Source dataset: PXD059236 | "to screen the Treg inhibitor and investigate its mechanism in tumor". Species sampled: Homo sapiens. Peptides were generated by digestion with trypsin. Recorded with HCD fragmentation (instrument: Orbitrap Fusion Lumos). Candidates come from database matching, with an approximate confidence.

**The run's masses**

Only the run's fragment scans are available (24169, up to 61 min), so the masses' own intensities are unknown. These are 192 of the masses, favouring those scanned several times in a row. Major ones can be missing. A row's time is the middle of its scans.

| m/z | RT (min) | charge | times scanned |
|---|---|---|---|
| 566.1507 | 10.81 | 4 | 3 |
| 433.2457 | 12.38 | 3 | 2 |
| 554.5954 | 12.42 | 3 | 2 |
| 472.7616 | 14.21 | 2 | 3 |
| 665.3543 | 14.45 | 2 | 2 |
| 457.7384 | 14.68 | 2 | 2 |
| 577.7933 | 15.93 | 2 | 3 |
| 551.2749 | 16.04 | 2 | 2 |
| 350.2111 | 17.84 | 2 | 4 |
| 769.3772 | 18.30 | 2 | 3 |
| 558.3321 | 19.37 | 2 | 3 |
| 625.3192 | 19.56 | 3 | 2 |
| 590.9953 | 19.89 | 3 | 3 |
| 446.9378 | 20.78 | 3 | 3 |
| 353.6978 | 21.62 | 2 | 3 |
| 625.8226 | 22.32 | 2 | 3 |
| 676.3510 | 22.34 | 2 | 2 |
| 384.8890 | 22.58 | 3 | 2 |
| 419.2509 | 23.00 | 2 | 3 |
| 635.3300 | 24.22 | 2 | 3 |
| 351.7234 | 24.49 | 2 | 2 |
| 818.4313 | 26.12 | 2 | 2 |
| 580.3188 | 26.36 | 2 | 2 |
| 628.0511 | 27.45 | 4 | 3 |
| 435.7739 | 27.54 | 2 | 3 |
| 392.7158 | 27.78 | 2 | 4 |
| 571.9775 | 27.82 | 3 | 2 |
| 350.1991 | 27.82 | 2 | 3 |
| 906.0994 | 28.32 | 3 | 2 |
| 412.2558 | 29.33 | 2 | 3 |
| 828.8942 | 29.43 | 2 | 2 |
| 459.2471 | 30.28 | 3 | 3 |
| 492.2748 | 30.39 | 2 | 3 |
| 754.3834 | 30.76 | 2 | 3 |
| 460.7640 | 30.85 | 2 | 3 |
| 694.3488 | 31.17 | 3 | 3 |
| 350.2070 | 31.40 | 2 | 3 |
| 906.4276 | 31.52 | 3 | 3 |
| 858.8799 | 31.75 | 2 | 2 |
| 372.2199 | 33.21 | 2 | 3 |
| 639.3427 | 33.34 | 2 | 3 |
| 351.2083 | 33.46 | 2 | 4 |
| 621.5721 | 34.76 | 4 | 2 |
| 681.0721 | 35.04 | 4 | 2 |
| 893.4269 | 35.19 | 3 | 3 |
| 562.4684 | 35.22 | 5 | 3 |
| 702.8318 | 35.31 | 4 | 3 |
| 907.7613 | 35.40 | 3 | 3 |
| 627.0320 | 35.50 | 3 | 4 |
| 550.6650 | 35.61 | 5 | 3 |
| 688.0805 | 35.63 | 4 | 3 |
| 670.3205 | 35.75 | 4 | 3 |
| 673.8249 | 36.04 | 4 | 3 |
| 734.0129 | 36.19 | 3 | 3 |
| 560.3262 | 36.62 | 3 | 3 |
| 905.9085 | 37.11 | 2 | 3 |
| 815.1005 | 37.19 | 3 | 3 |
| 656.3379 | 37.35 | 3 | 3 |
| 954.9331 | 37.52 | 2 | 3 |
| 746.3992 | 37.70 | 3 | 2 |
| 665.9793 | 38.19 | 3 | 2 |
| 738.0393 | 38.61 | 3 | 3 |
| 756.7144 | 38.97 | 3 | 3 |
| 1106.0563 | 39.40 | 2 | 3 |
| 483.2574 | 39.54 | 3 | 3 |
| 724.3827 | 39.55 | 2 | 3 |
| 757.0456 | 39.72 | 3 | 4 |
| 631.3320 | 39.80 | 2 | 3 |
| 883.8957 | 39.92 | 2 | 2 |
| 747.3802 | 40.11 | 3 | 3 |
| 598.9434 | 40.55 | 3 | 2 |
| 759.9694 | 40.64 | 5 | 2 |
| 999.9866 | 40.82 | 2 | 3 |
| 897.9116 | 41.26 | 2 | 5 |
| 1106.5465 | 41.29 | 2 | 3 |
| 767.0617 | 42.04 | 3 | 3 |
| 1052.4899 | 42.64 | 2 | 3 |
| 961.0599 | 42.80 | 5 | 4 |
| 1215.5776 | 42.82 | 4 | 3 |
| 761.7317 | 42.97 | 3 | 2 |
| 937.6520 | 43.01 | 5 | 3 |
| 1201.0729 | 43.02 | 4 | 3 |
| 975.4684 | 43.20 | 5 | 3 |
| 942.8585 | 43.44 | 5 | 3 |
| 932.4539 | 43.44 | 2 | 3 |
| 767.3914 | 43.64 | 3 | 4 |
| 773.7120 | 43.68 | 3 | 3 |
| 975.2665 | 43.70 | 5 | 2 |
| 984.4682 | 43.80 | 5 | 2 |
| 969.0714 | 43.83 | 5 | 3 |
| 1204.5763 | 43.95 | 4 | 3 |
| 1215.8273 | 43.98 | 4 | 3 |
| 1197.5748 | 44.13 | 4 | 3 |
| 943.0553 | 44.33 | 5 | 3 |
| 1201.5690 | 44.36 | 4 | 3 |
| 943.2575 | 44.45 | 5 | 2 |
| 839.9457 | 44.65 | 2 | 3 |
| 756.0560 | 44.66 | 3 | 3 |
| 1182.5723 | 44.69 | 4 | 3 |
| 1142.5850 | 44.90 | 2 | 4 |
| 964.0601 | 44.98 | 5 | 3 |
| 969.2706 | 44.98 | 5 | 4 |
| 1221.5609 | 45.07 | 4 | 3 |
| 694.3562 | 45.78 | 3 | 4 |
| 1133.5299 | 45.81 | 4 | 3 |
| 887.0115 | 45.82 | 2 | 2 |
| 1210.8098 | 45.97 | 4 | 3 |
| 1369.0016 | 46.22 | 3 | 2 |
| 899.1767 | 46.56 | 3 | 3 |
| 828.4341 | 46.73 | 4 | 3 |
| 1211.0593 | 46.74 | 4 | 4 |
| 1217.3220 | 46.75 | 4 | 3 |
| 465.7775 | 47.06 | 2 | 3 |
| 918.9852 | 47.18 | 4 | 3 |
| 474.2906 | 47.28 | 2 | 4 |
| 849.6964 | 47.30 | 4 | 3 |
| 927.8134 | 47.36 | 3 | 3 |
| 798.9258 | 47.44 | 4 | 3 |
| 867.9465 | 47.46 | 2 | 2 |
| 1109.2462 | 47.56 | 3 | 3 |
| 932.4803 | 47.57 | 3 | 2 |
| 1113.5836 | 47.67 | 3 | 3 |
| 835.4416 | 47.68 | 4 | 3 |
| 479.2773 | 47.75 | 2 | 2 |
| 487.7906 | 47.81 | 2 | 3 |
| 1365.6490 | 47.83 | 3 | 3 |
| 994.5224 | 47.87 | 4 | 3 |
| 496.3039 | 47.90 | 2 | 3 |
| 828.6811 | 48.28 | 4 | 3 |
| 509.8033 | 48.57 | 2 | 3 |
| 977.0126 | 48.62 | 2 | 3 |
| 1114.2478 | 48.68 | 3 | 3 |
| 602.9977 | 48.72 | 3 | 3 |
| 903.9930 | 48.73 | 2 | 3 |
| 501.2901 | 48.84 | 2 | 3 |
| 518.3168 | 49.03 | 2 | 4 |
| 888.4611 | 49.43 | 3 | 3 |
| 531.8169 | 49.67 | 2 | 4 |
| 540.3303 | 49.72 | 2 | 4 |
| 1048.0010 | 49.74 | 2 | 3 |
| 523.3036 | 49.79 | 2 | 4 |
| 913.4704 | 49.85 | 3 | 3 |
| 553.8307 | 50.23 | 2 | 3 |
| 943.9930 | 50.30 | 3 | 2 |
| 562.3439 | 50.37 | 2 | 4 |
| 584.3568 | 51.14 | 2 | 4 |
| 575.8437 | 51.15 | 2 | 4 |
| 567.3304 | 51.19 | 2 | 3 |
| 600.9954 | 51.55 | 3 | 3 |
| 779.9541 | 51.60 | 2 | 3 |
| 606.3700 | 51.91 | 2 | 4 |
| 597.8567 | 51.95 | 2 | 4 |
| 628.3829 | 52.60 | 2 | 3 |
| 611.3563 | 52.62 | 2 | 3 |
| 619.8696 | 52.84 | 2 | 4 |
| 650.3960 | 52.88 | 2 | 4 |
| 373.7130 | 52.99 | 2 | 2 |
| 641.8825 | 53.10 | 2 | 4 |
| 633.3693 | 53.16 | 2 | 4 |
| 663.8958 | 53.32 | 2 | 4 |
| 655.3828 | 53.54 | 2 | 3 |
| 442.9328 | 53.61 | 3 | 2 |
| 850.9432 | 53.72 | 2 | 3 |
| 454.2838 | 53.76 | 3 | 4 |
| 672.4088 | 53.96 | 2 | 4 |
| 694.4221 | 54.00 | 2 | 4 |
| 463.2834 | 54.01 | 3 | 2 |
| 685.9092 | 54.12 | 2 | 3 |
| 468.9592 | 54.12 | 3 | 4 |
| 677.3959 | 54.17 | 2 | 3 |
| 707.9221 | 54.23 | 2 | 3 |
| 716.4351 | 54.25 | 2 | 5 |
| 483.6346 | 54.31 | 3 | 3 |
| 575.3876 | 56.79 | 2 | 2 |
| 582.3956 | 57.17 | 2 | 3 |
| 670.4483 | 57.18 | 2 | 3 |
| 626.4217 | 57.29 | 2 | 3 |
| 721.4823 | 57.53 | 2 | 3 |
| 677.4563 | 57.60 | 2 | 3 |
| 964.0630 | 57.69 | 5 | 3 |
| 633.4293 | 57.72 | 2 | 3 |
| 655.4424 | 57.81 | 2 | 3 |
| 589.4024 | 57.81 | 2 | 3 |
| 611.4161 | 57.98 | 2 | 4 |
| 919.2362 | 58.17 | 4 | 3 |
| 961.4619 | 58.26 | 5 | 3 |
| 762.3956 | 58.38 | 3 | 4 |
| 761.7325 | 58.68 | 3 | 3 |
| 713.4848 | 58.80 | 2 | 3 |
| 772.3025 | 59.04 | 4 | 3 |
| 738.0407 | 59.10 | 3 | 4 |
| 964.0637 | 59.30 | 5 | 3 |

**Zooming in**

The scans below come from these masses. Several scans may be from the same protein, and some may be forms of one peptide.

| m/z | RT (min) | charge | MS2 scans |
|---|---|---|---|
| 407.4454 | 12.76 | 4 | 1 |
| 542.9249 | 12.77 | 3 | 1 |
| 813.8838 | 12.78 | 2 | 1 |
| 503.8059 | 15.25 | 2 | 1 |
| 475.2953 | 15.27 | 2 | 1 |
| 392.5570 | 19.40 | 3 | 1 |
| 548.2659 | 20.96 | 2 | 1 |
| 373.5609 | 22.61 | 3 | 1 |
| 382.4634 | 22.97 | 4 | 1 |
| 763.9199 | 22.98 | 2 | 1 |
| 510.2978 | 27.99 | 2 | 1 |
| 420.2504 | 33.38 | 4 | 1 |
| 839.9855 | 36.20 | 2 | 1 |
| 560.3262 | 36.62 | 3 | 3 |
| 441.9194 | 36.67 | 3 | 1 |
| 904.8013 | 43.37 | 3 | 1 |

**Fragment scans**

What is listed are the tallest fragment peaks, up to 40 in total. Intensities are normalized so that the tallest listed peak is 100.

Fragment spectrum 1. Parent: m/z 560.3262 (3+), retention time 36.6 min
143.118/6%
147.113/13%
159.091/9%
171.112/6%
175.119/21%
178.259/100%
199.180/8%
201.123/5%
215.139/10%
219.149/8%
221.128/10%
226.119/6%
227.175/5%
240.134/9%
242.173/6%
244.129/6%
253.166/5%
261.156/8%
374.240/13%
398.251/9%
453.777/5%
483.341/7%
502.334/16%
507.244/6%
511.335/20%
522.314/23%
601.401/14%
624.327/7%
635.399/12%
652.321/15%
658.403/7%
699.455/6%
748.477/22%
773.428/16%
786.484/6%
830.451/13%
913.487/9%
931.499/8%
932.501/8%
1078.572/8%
Candidate peptides:
  LRQIFN[Deamidated]GTFVKLNK [99%]
Annotation:
143.118/6% ?
147.113/13% y1
159.091/9% ?
171.112/6% ?
175.119/21% ?
178.259/100% ?
199.180/8% ?
201.123/5% ?
215.139/10% ?
219.149/8% ?
221.128/10% ?
226.119/6% ?
227.175/5% ?
240.134/9% ?
242.173/6% ?
244.129/6% y2-NH3
253.166/5% b2-NH3
261.156/8% y2
374.240/13% y3
398.251/9% b3
453.777/5% y8 2+
483.341/7% a4
502.334/16% y4
507.244/6% ?
511.335/20% b4
522.314/23% ?
601.401/14% y5
624.327/7% ?
635.399/12% ?
652.321/15% ?
658.403/7% b5
699.455/6% ?
748.477/22% y6
773.428/16% b6
786.484/6% ?
830.451/13% b7
913.487/9% b8-H2O
931.499/8% b8
932.501/8% b8 13C
1078.572/8% b9

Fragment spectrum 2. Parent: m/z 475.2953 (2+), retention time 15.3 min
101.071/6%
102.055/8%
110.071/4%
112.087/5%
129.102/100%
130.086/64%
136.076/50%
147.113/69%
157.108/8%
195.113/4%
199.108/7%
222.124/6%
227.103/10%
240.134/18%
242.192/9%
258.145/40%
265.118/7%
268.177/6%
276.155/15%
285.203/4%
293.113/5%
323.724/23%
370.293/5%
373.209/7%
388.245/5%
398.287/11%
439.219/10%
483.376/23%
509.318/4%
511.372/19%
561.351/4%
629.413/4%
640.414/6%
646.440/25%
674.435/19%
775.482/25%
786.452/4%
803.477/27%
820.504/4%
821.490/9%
Candidate peptides:
  RKLIYEK [99%]
Annotation:
101.071/6% ?
102.055/8% Imm-E
110.071/4% ?
112.087/5% Imm-R-NH3
129.102/100% y1-H2O
130.086/64% y1-NH3
136.076/50% Imm-Y
147.113/69% y1
157.108/8% ?
195.113/4% ?
199.108/7% ?
222.124/6% ?
227.103/10% ?
240.134/18% ?
242.192/9% ?
258.145/40% y2-H2O
265.118/7% int YE-CO
268.177/6% b2-NH3
276.155/15% y2
285.203/4% b2
293.113/5% int YE
323.724/23% ?
370.293/5% a3
373.209/7% ?
388.245/5% ?
398.287/11% b3
439.219/10% y3
483.376/23% a4
509.318/4% ?
511.372/19% b4
561.351/4% ?
629.413/4% ?
640.414/6% ?
646.440/25% a5
674.435/19% b5
775.482/25% a6
786.452/4% b6-NH3
803.477/27% b6
820.504/4% ?
821.490/9% ?

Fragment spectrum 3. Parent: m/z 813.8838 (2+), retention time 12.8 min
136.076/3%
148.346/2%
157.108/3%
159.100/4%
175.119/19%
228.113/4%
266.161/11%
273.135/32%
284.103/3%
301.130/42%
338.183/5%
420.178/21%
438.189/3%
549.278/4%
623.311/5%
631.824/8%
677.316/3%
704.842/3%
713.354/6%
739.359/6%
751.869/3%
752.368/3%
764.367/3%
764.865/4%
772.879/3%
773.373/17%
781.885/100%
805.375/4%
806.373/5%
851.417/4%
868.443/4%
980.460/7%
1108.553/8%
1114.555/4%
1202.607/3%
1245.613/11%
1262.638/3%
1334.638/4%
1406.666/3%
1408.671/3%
Candidate peptides:
  HYHKEYRQM[Oxidation]YR [90%]
Annotation:
136.076/3% Imm-Y
148.346/2% ?
157.108/3% y1-H2O
159.100/4% ?
175.119/19% y1
228.113/4% ?
266.161/11% ?
273.135/32% a2
284.103/3% ?
301.130/42% b2
338.183/5% y2
420.178/21% b3-H2O
438.189/3% b3
549.278/4% y4-CH4SO
623.311/5% ?
631.824/8% ?
677.316/3% b5-H2O
704.842/3% ?
713.354/6% ?
739.359/6% ?
751.869/3% ?
752.368/3% ?
764.367/3% ?
764.865/4% ?
772.879/3% ?
773.373/17% ?
781.885/100% parent-CH4SO 2+
805.375/4% parent-NH3 2+
806.373/5% ?
851.417/4% ?
868.443/4% y6-CH4SO
980.460/7% ?
1108.553/8% ?
1114.555/4% ?
1202.607/3% ?
1245.613/11% ?
1262.638/3% y9-CH4SO
1334.638/4% ?
1406.666/3% ?
1408.671/3% ?

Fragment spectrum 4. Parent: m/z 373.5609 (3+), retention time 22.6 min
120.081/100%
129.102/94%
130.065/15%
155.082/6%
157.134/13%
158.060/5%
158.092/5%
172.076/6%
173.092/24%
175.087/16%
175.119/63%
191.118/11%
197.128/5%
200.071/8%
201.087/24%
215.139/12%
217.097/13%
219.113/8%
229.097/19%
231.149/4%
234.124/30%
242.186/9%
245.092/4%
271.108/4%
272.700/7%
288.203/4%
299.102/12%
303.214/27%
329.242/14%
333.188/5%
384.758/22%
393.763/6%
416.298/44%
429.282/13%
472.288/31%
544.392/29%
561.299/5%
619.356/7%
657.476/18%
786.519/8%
Candidate peptides:
  NFAELKIKR [99%]
Annotation:
120.081/100% Imm-F
129.102/94% ?
130.065/15% ?
155.082/6% ?
157.134/13% ?
158.060/5% ?
158.092/5% y1-NH3
172.076/6% ?
173.092/24% int AE-CO
175.087/16% ?
175.119/63% y1
191.118/11% int FA-CO
197.128/5% ?
200.071/8% ?
201.087/24% int AE
215.139/12% ?
217.097/13% ?
219.113/8% int FA
229.097/19% ?
231.149/4% ?
234.124/30% a2
242.186/9% int LK
245.092/4% b2-NH3
271.108/4% ?
272.700/7% y4 2+
288.203/4% ?
299.102/12% ?
303.214/27% y2
329.242/14% y5 2+
333.188/5% ?
384.758/22% y6-H2O 2+
393.763/6% y6 2+
416.298/44% y3
429.282/13% y7 2+
472.288/31% ?
544.392/29% y4
561.299/5% ?
619.356/7% ?
657.476/18% y5
786.519/8% y6

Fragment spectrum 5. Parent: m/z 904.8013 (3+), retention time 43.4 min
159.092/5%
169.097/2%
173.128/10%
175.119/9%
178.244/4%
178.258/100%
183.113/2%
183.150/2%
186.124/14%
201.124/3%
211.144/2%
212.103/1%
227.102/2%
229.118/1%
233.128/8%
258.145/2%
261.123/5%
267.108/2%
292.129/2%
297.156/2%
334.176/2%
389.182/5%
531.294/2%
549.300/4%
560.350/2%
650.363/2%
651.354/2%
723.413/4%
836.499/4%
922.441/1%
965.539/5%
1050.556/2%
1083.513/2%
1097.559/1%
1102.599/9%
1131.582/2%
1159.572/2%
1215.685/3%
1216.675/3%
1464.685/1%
Candidate peptides:
  SLGKYGIIC[Carbamidomethyl]M[Oxidation]EDLIHEIYTVGKR picked at isotope +1 [90%]
Annotation:
159.092/5% ?
169.097/2% ?
173.128/10% a2
175.119/9% y1
178.244/4% ?
178.258/100% ?
183.113/2% b2-H2O
183.150/2% ?
186.124/14% ?
201.124/3% b2
211.144/2% ?
212.103/1% ?
227.102/2% ?
229.118/1% ?
233.128/8% ?
258.145/2% b3
261.123/5% ?
267.108/2% ?
292.129/2% ?
297.156/2% ?
334.176/2% int YGI
389.182/5% ?
531.294/2% b5-H2O
549.300/4% b5
560.350/2% y5
650.363/2% ?
651.354/2% ?
723.413/4% y6
836.499/4% y7
922.441/1% ?
965.539/5% y8
1050.556/2% ?
1083.513/2% ?
1097.559/1% ?
1102.599/9% y9
1131.582/2% ?
1159.572/2% ?
1215.685/3% y10
1216.675/3% ?
1464.685/1% ?

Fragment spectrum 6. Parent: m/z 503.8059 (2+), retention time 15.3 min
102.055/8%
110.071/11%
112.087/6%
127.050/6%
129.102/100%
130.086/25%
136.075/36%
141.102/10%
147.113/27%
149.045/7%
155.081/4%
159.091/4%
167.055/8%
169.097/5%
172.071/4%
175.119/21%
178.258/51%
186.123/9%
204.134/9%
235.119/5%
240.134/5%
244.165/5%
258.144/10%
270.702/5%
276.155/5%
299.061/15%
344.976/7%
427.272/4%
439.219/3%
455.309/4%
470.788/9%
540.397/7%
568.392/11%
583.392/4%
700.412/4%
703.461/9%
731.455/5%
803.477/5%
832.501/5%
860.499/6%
Against scan 2, the neutral mass is about 57.02 Da heavier. Recurring here: scan 2's y1, y2 and y3. Shifted by that mass: that scan's b3 to 455.309, b4 to 568.392, b5 to 731.455, b6 to 860.499.
Candidate peptides:
  RK[Carbamidomethyl]LIYEK [60%]
  something else [40%]
Annotation:
102.055/8% Imm-E
110.071/11% ?
112.087/6% Imm-R-NH3
127.050/6% ?
129.102/100% y1-H2O
130.086/25% y1-NH3
136.075/36% Imm-Y
141.102/10% ?
147.113/27% y1
149.045/7% ?
155.081/4% ?
159.091/4% ?
167.055/8% ?
169.097/5% ?
172.071/4% ?
175.119/21% ?
178.258/51% ?
186.123/9% ?
204.134/9% ?
235.119/5% ?
240.134/5% ?
244.165/5% ?
258.144/10% y2-H2O
270.702/5% ?
276.155/5% y2
299.061/15% ?
344.976/7% ?
427.272/4% ?
439.219/3% y3
455.309/4% b3
470.788/9% ?
540.397/7% a4
568.392/11% b4
583.392/4% ?
700.412/4% ?
703.461/9% a5
731.455/5% b5
803.477/5% ?
832.501/5% a6
860.499/6% b6

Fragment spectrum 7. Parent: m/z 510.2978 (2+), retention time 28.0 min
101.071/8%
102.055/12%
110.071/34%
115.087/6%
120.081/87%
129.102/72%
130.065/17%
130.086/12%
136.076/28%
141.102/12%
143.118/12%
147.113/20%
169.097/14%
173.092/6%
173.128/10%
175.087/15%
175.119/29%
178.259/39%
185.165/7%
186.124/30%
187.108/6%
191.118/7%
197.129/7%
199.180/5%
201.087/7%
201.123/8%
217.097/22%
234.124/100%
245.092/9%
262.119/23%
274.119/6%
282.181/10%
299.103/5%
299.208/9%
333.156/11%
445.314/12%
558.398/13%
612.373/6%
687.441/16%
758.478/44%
Relative to scan 4, this peptide measures about 99.08 Da lighter. Shifted by that mass: that scan's y4 to 445.314 (y3 here), y5 to 558.398 (y4 here), y6 to 687.441 (y5 here).
Candidate peptides:
  NFAELK[Carbamidomethyl]IK [65%]
  something else [35%]
Annotation:
101.071/8% ?
102.055/12% Imm-E
110.071/34% ?
115.087/6% ?
120.081/87% Imm-F
129.102/72% y1-H2O
130.065/17% ?
130.086/12% y1-NH3
136.076/28% ?
141.102/12% ?
143.118/12% ?
147.113/20% y1
169.097/14% ?
173.092/6% int AE-CO
173.128/10% ?
175.087/15% ?
175.119/29% ?
178.259/39% ?
185.165/7% ?
186.124/30% ?
187.108/6% ?
191.118/7% ?
197.129/7% ?
199.180/5% ?
201.087/7% int AE
201.123/8% ?
217.097/22% ?
234.124/100% a2
245.092/9% b2-NH3
262.119/23% b2
274.119/6% ?
282.181/10% ?
299.103/5% ?
299.208/9% int LK[Carbamidomethyl]
333.156/11% b3
445.314/12% y3
558.398/13% y4
612.373/6% ?
687.441/16% y5
758.478/44% y6

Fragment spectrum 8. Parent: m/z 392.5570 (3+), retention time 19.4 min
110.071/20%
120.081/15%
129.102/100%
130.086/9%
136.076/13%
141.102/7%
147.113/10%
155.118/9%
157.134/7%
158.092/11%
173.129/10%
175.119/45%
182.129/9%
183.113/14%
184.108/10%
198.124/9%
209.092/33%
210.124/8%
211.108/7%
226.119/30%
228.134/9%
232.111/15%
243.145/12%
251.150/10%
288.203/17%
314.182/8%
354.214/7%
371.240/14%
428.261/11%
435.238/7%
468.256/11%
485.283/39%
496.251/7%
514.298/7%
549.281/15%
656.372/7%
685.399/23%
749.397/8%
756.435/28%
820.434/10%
Candidate peptides:
  LNKASINM[Oxidation]LR [99%]
Annotation:
110.071/20% ?
120.081/15% ?
129.102/100% ?
130.086/9% ?
136.076/13% ?
141.102/7% ?
147.113/10% ?
155.118/9% ?
157.134/7% ?
158.092/11% y1-NH3
173.129/10% ?
175.119/45% y1
182.129/9% ?
183.113/14% ?
184.108/10% ?
198.124/9% ?
209.092/33% ?
210.124/8% b2-H2O
211.108/7% b2-NH3
226.119/30% ?
228.134/9% b2
232.111/15% ?
243.145/12% ?
251.150/10% ?
288.203/17% y2
314.182/8% int NKA
354.214/7% ?
371.240/14% y3-CH4SO
428.261/11% ?
435.238/7% y3
468.256/11% ?
485.283/39% y4-CH4SO
496.251/7% ?
514.298/7% b5
549.281/15% y4
656.372/7% ?
685.399/23% y6-CH4SO
749.397/8% y6
756.435/28% y7-CH4SO
820.434/10% y7

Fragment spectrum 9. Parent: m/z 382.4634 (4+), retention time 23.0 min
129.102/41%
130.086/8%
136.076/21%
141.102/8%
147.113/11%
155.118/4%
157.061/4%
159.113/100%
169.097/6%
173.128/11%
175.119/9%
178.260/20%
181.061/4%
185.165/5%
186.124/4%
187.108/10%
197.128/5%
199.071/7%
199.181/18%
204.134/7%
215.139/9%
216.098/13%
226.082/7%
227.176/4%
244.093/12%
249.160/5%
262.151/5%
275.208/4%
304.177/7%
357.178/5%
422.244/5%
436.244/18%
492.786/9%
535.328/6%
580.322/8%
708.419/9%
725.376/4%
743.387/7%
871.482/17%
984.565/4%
Candidate peptides:
  SVNELIYKRGYGK [99%]
Annotation:
129.102/41% y1-H2O
130.086/8% y1-NH3
136.076/21% Imm-Y
141.102/8% ?
147.113/11% y1
155.118/4% ?
157.061/4% ?
159.113/100% a2
169.097/6% b2-H2O
173.128/11% ?
175.119/9% ?
178.260/20% ?
181.061/4% ?
185.165/5% ?
186.124/4% y2-H2O
187.108/10% b2
197.128/5% ?
199.071/7% ?
199.181/18% int LI-CO
204.134/7% y2
215.139/9% ?
216.098/13% int NE-CO
226.082/7% int NE-H2O
227.176/4% int LI
244.093/12% int NE
249.160/5% ?
262.151/5% ?
275.208/4% ?
304.177/7% ?
357.178/5% int NEL
422.244/5% ?
436.244/18% y7 2+
492.786/9% y8 2+
535.328/6% ?
580.322/8% y5
708.419/9% y6
725.376/4% ?
743.387/7% ?
871.482/17% y7
984.565/4% y8

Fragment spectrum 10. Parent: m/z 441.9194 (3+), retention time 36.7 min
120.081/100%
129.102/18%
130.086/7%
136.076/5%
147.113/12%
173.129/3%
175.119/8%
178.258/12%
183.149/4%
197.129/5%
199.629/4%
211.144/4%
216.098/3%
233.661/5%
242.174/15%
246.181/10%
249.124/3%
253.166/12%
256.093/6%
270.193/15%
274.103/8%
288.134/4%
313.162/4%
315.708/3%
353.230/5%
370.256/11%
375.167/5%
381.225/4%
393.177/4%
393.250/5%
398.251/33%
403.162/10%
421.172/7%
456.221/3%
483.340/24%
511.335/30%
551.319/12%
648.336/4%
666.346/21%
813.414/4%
Relative to scan 1, this peptide measures about 355.22 Da lighter. The peaks in common include scan 1's b3, b4 and y1. Moved by the same mass: scan 1's y5 to 246.181 (y2 here), y6 to 393.250 (y3 here).
Candidate peptides:
  LRQIFN[Deamidated]GTFVK [99%]
Annotation:
120.081/100% Imm-F
129.102/18% y1-H2O
130.086/7% y1-NH3
136.076/5% ?
147.113/12% y1
173.129/3% ?
175.119/8% ?
178.258/12% ?
183.149/4% ?
197.129/5% y3 2+
199.629/4% b3 2+
211.144/4% ?
216.098/3% ?
233.661/5% ?
242.174/15% ?
246.181/10% y2
249.124/3% int TF
253.166/12% b2-NH3
256.093/6% int N[Deamidated]GT-H2O
270.193/15% b2
274.103/8% int N[Deamidated]GT
288.134/4% ?
313.162/4% ?
315.708/3% ?
353.230/5% ?
370.256/11% a3
375.167/5% ?
381.225/4% b3-NH3
393.177/4% ?
393.250/5% y3
398.251/33% b3
403.162/10% ?
421.172/7% int FN[Deamidated]GT
456.221/3% ?
483.340/24% a4
511.335/30% b4
551.319/12% y5
648.336/4% y6-H2O
666.346/21% y6
813.414/4% y7

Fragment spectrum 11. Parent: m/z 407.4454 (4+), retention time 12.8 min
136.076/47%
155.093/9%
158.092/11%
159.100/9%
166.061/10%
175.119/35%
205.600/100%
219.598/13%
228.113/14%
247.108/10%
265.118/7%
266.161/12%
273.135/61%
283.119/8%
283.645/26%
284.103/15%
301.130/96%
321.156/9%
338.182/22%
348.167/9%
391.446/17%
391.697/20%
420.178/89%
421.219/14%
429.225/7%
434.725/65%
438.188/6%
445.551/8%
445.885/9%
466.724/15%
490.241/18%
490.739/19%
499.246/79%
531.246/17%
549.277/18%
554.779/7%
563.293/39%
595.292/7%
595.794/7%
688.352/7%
The same neutral mass as scan 3, in a different charge state and at about the same time. Recurring here: that scan's b2, b3, y1 and y2.
Candidate peptides:
  HYHKEYRQM[Oxidation]YR [99%]
Annotation:
136.076/47% Imm-Y
155.093/9% ?
158.092/11% y1-NH3
159.100/9% ?
166.061/10% ?
175.119/35% y1
205.600/100% ?
219.598/13% b3 2+
228.113/14% ?
247.108/10% ?
265.118/7% ?
266.161/12% int HK
273.135/61% a2
283.119/8% b2-H2O
283.645/26% b4 2+
284.103/15% ?
301.130/96% b2
321.156/9% y2-NH3
338.182/22% y2
348.167/9% b5 2+
391.446/17% parent-CH4SO 4+
391.697/20% parent-CH4SO 4+ 13C
420.178/89% b3-H2O
421.219/14% y3-CH4SO
429.225/7% int YHK
434.725/65% y6-CH4SO 2+
438.188/6% b3
445.551/8% ?
445.885/9% ?
466.724/15% y6 2+
490.241/18% ?
490.739/19% ?
499.246/79% y7-CH4SO 2+
531.246/17% y7 2+
549.277/18% y4-CH4SO
554.779/7% ?
563.293/39% y8-CH4SO 2+
595.292/7% y8 2+
595.794/7% y8 2+ 13C
688.352/7% ?

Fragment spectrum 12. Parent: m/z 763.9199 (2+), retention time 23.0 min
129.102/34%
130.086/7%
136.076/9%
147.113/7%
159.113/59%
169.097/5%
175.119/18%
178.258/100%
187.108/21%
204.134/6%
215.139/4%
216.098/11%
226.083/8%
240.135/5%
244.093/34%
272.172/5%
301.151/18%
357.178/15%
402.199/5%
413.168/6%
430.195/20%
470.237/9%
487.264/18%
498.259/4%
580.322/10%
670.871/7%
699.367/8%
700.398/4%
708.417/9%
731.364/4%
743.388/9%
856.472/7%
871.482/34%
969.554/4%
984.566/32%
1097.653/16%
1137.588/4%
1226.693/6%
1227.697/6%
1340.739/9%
The same neutral mass as scan 9, at another charge and at about the same time. Shared peaks include scan 9's b2, y1, y2, y5, y6, y7 and y8.
Candidate peptides:
  SVNELIYKRGYGK [99%]
Annotation:
129.102/34% y1-H2O
130.086/7% y1-NH3
136.076/9% Imm-Y
147.113/7% y1
159.113/59% a2
169.097/5% b2-H2O
175.119/18% ?
178.258/100% ?
187.108/21% b2
204.134/6% y2
215.139/4% ?
216.098/11% int NE-CO
226.083/8% int NE-H2O
240.135/5% ?
244.093/34% int NE
272.172/5% ?
301.151/18% b3
357.178/15% int NEL
402.199/5% a4
413.168/6% b4-NH3
430.195/20% b4
470.237/9% ?
487.264/18% ?
498.259/4% ?
580.322/10% y5
670.871/7% y11 2+
699.367/8% ?
700.398/4% ?
708.417/9% y6
731.364/4% ?
743.388/9% ?
856.472/7% ?
871.482/34% y7
969.554/4% ?
984.566/32% y8
1097.653/16% y9
1137.588/4% ?
1226.693/6% y10
1227.697/6% y10 13C
1340.739/9% y11

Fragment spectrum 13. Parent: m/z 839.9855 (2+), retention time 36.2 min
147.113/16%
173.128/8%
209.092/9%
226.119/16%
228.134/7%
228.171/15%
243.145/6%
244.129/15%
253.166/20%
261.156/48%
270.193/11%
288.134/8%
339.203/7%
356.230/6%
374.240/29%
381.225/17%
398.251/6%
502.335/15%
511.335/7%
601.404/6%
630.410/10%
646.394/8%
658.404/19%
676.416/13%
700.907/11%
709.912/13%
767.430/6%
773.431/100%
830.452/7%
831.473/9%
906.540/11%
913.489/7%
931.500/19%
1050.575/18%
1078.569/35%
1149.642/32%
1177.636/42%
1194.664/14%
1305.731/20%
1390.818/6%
Same neutral mass as scan 1, at another charge and at about the same time. Recurring here: scan 1's b7, b8, b9, y1, y2, y3, y4 and y5.
Candidate peptides:
  LRQIFN[Deamidated]GTFVKLNK [99%]
Annotation:
147.113/16% y1
173.128/8% ?
209.092/9% ?
226.119/16% ?
228.134/7% int LN
228.171/15% int VK
243.145/6% y2-H2O
244.129/15% y2-NH3
253.166/20% b2-NH3
261.156/48% y2
270.193/11% b2
288.134/8% ?
339.203/7% ?
356.230/6% y3-H2O
374.240/29% y3
381.225/17% b3-NH3
398.251/6% b3
502.335/15% y4
511.335/7% b4
601.404/6% y5
630.410/10% a5
646.394/8% ?
658.404/19% b5
676.416/13% ?
700.907/11% b12-H2O 2+
709.912/13% b12 2+
767.430/6% ?
773.431/100% b6
830.452/7% b7
831.473/9% parent-NH3 2+
906.540/11% y8
913.489/7% b8-H2O
931.500/19% b8
1050.575/18% a9
1078.569/35% b9
1149.642/32% a10
1177.636/42% b10
1194.664/14% ?
1305.731/20% b11
1390.818/6% ?

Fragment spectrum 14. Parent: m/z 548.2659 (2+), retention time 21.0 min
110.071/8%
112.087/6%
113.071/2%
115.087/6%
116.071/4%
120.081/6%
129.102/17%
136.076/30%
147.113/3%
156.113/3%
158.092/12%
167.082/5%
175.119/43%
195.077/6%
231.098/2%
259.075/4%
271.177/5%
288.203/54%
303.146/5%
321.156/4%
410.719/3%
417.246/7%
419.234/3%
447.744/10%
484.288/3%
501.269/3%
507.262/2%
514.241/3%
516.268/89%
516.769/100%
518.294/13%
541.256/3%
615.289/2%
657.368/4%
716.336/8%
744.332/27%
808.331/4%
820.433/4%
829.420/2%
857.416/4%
Candidate peptides:
  [Gln->pyro-Glu]-QM[Oxidation]YRTEIR [99%]
Annotation:
110.071/8% ?
112.087/6% Imm-R-NH3
113.071/2% ?
115.087/6% ?
116.071/4% ?
120.081/6% ?
129.102/17% ?
136.076/30% Imm-Y
147.113/3% ?
156.113/3% ?
158.092/12% y1-NH3
167.082/5% ?
175.119/43% y1
195.077/6% b2-CH4SO
231.098/2% ?
259.075/4% b2
271.177/5% y2-NH3
288.203/54% y2
303.146/5% ?
321.156/4% ?
410.719/3% y6-NH3 2+
417.246/7% y3
419.234/3% y6 2+
447.744/10% ?
484.288/3% ?
501.269/3% y4-NH3
507.262/2% ?
514.241/3% b4-CH4SO
516.268/89% parent-CH4SO 2+
516.769/100% parent-CH4SO 2+ 13C
518.294/13% y4
541.256/3% ?
615.289/2% b5-CH4SO
657.368/4% y5-NH3
716.336/8% ?
744.332/27% b6-CH4SO
808.331/4% b6
820.433/4% y6-NH3
829.420/2% ?
857.416/4% b7-CH4SO

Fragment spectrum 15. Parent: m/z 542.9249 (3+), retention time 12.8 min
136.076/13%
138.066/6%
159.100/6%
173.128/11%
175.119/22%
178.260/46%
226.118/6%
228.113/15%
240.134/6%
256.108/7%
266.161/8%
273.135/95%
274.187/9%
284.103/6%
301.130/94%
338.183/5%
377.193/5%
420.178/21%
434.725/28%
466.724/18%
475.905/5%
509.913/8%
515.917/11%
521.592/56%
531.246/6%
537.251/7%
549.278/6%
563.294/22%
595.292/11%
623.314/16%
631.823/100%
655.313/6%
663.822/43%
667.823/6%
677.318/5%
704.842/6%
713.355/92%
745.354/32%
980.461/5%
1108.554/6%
Same neutral mass as scan 3, in a different charge state and at about the same time. Shared peaks include that scan's b2, y1 and y2.
Candidate peptides:
  HYHKEYRQM[Oxidation]YR [99%]
Annotation:
136.076/13% Imm-Y
138.066/6% ?
159.100/6% ?
173.128/11% ?
175.119/22% y1
178.260/46% ?
226.118/6% ?
228.113/15% ?
240.134/6% ?
256.108/7% ?
266.161/8% int HK
273.135/95% a2
274.187/9% ?
284.103/6% ?
301.130/94% b2
338.183/5% y2
377.193/5% ?
420.178/21% b3-H2O
434.725/28% y6-CH4SO 2+
466.724/18% y6 2+
475.905/5% ?
509.913/8% ?
515.917/11% ?
521.592/56% parent-CH4SO 3+
531.246/6% y7 2+
537.251/7% parent-NH3 3+
549.278/6% y4-CH4SO
563.294/22% y8-CH4SO 2+
595.292/11% y8 2+
623.314/16% ?
631.823/100% y9-CH4SO 2+
655.313/6% y9-NH3 2+
663.822/43% y9 2+
667.823/6% ?
677.318/5% b5-H2O
704.842/6% ?
713.355/92% y10-CH4SO 2+
745.354/32% y10 2+
980.461/5% ?
1108.554/6% ?

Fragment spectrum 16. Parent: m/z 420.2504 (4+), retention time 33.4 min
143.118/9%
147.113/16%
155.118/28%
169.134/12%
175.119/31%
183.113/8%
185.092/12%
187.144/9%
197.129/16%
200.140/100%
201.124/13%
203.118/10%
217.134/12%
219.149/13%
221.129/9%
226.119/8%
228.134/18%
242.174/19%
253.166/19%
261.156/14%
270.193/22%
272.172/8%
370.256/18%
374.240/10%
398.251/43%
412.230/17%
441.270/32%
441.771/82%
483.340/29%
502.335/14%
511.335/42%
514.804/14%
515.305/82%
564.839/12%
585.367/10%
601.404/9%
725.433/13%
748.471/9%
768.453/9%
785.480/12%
Compared with scan 13, the neutral mass is about 0.98 Da lighter. The peaks in common include that scan's b2, b3, b4, y1, y2, y3, y4 and y5.
Candidate peptides:
  LRQIFNGTFVKLNK [99%]
Annotation:
143.118/9% ?
147.113/16% y1
155.118/28% ?
169.134/12% ?
175.119/31% ?
183.113/8% ?
185.092/12% ?
187.144/9% ?
197.129/16% ?
200.140/100% ?
201.124/13% ?
203.118/10% ?
217.134/12% ?
219.149/13% ?
221.129/9% ?
226.119/8% ?
228.134/18% ?
242.174/19% ?
253.166/19% b2-NH3
261.156/14% y2
270.193/22% b2
272.172/8% ?
370.256/18% a3
374.240/10% y3
398.251/43% b3
412.230/17% ?
441.270/32% ?
441.771/82% ?
483.340/29% a4
502.335/14% y4
511.335/42% b4
514.804/14% ?
515.305/82% ?
564.839/12% ?
585.367/10% ?
601.404/9% y5
725.433/13% ?
748.471/9% y6
768.453/9% ?
785.480/12% ?

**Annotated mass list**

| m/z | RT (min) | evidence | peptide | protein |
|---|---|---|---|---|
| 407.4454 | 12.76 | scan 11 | HYHKEYRQM[Oxidation]YR | RPL7 |
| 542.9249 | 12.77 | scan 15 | HYHKEYRQM[Oxidation]YR | RPL7 |
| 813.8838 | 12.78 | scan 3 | HYHKEYRQM[Oxidation]YR | RPL7 |
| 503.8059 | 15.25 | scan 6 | RK[Carbamidomethyl]LIYEK (uncertain) | RPL7, if the peptide is right |
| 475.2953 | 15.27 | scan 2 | RKLIYEK | RPL7 |
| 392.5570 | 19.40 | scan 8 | LNKASINM[Oxidation]LR | RPL7 |
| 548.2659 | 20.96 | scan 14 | [Gln->pyro-Glu]-QM[Oxidation]YRTEIR | RPL7 |
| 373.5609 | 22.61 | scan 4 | NFAELKIKR | RPL7 |
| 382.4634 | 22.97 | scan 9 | SVNELIYKRGYGK | RPL7 |
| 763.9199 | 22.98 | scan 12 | SVNELIYKRGYGK | RPL7 |
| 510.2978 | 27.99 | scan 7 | NFAELK[Carbamidomethyl]IK (uncertain) | RPL7, if the peptide is right |
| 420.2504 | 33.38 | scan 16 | LRQIFNGTFVKLNK | RPL7 |
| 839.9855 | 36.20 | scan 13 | LRQIFN[Deamidated]GTFVKLNK | RPL7 |
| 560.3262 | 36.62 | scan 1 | LRQIFN[Deamidated]GTFVKLNK | RPL7 |
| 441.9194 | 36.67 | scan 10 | LRQIFN[Deamidated]GTFVK | RPL7 |
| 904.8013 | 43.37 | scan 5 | SLGKYGIIC[Carbamidomethyl]M[Oxidation]EDLIHEIYTVGKR picked at isotope +1 | RPL7 |

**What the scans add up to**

- Scans 1, 2, 3, 4, 5, 8, 9, 10, 11, 12, 13, 14, 15 and 16: 9 peptides of Large ribosomal subunit protein uL30 (RPL7, P18124). These scans cover residues 24-32, 47-53, 56-70, 114-134, 149-161 and 178-200 of its 248 residues. Scans 6 and 7 may belong here too.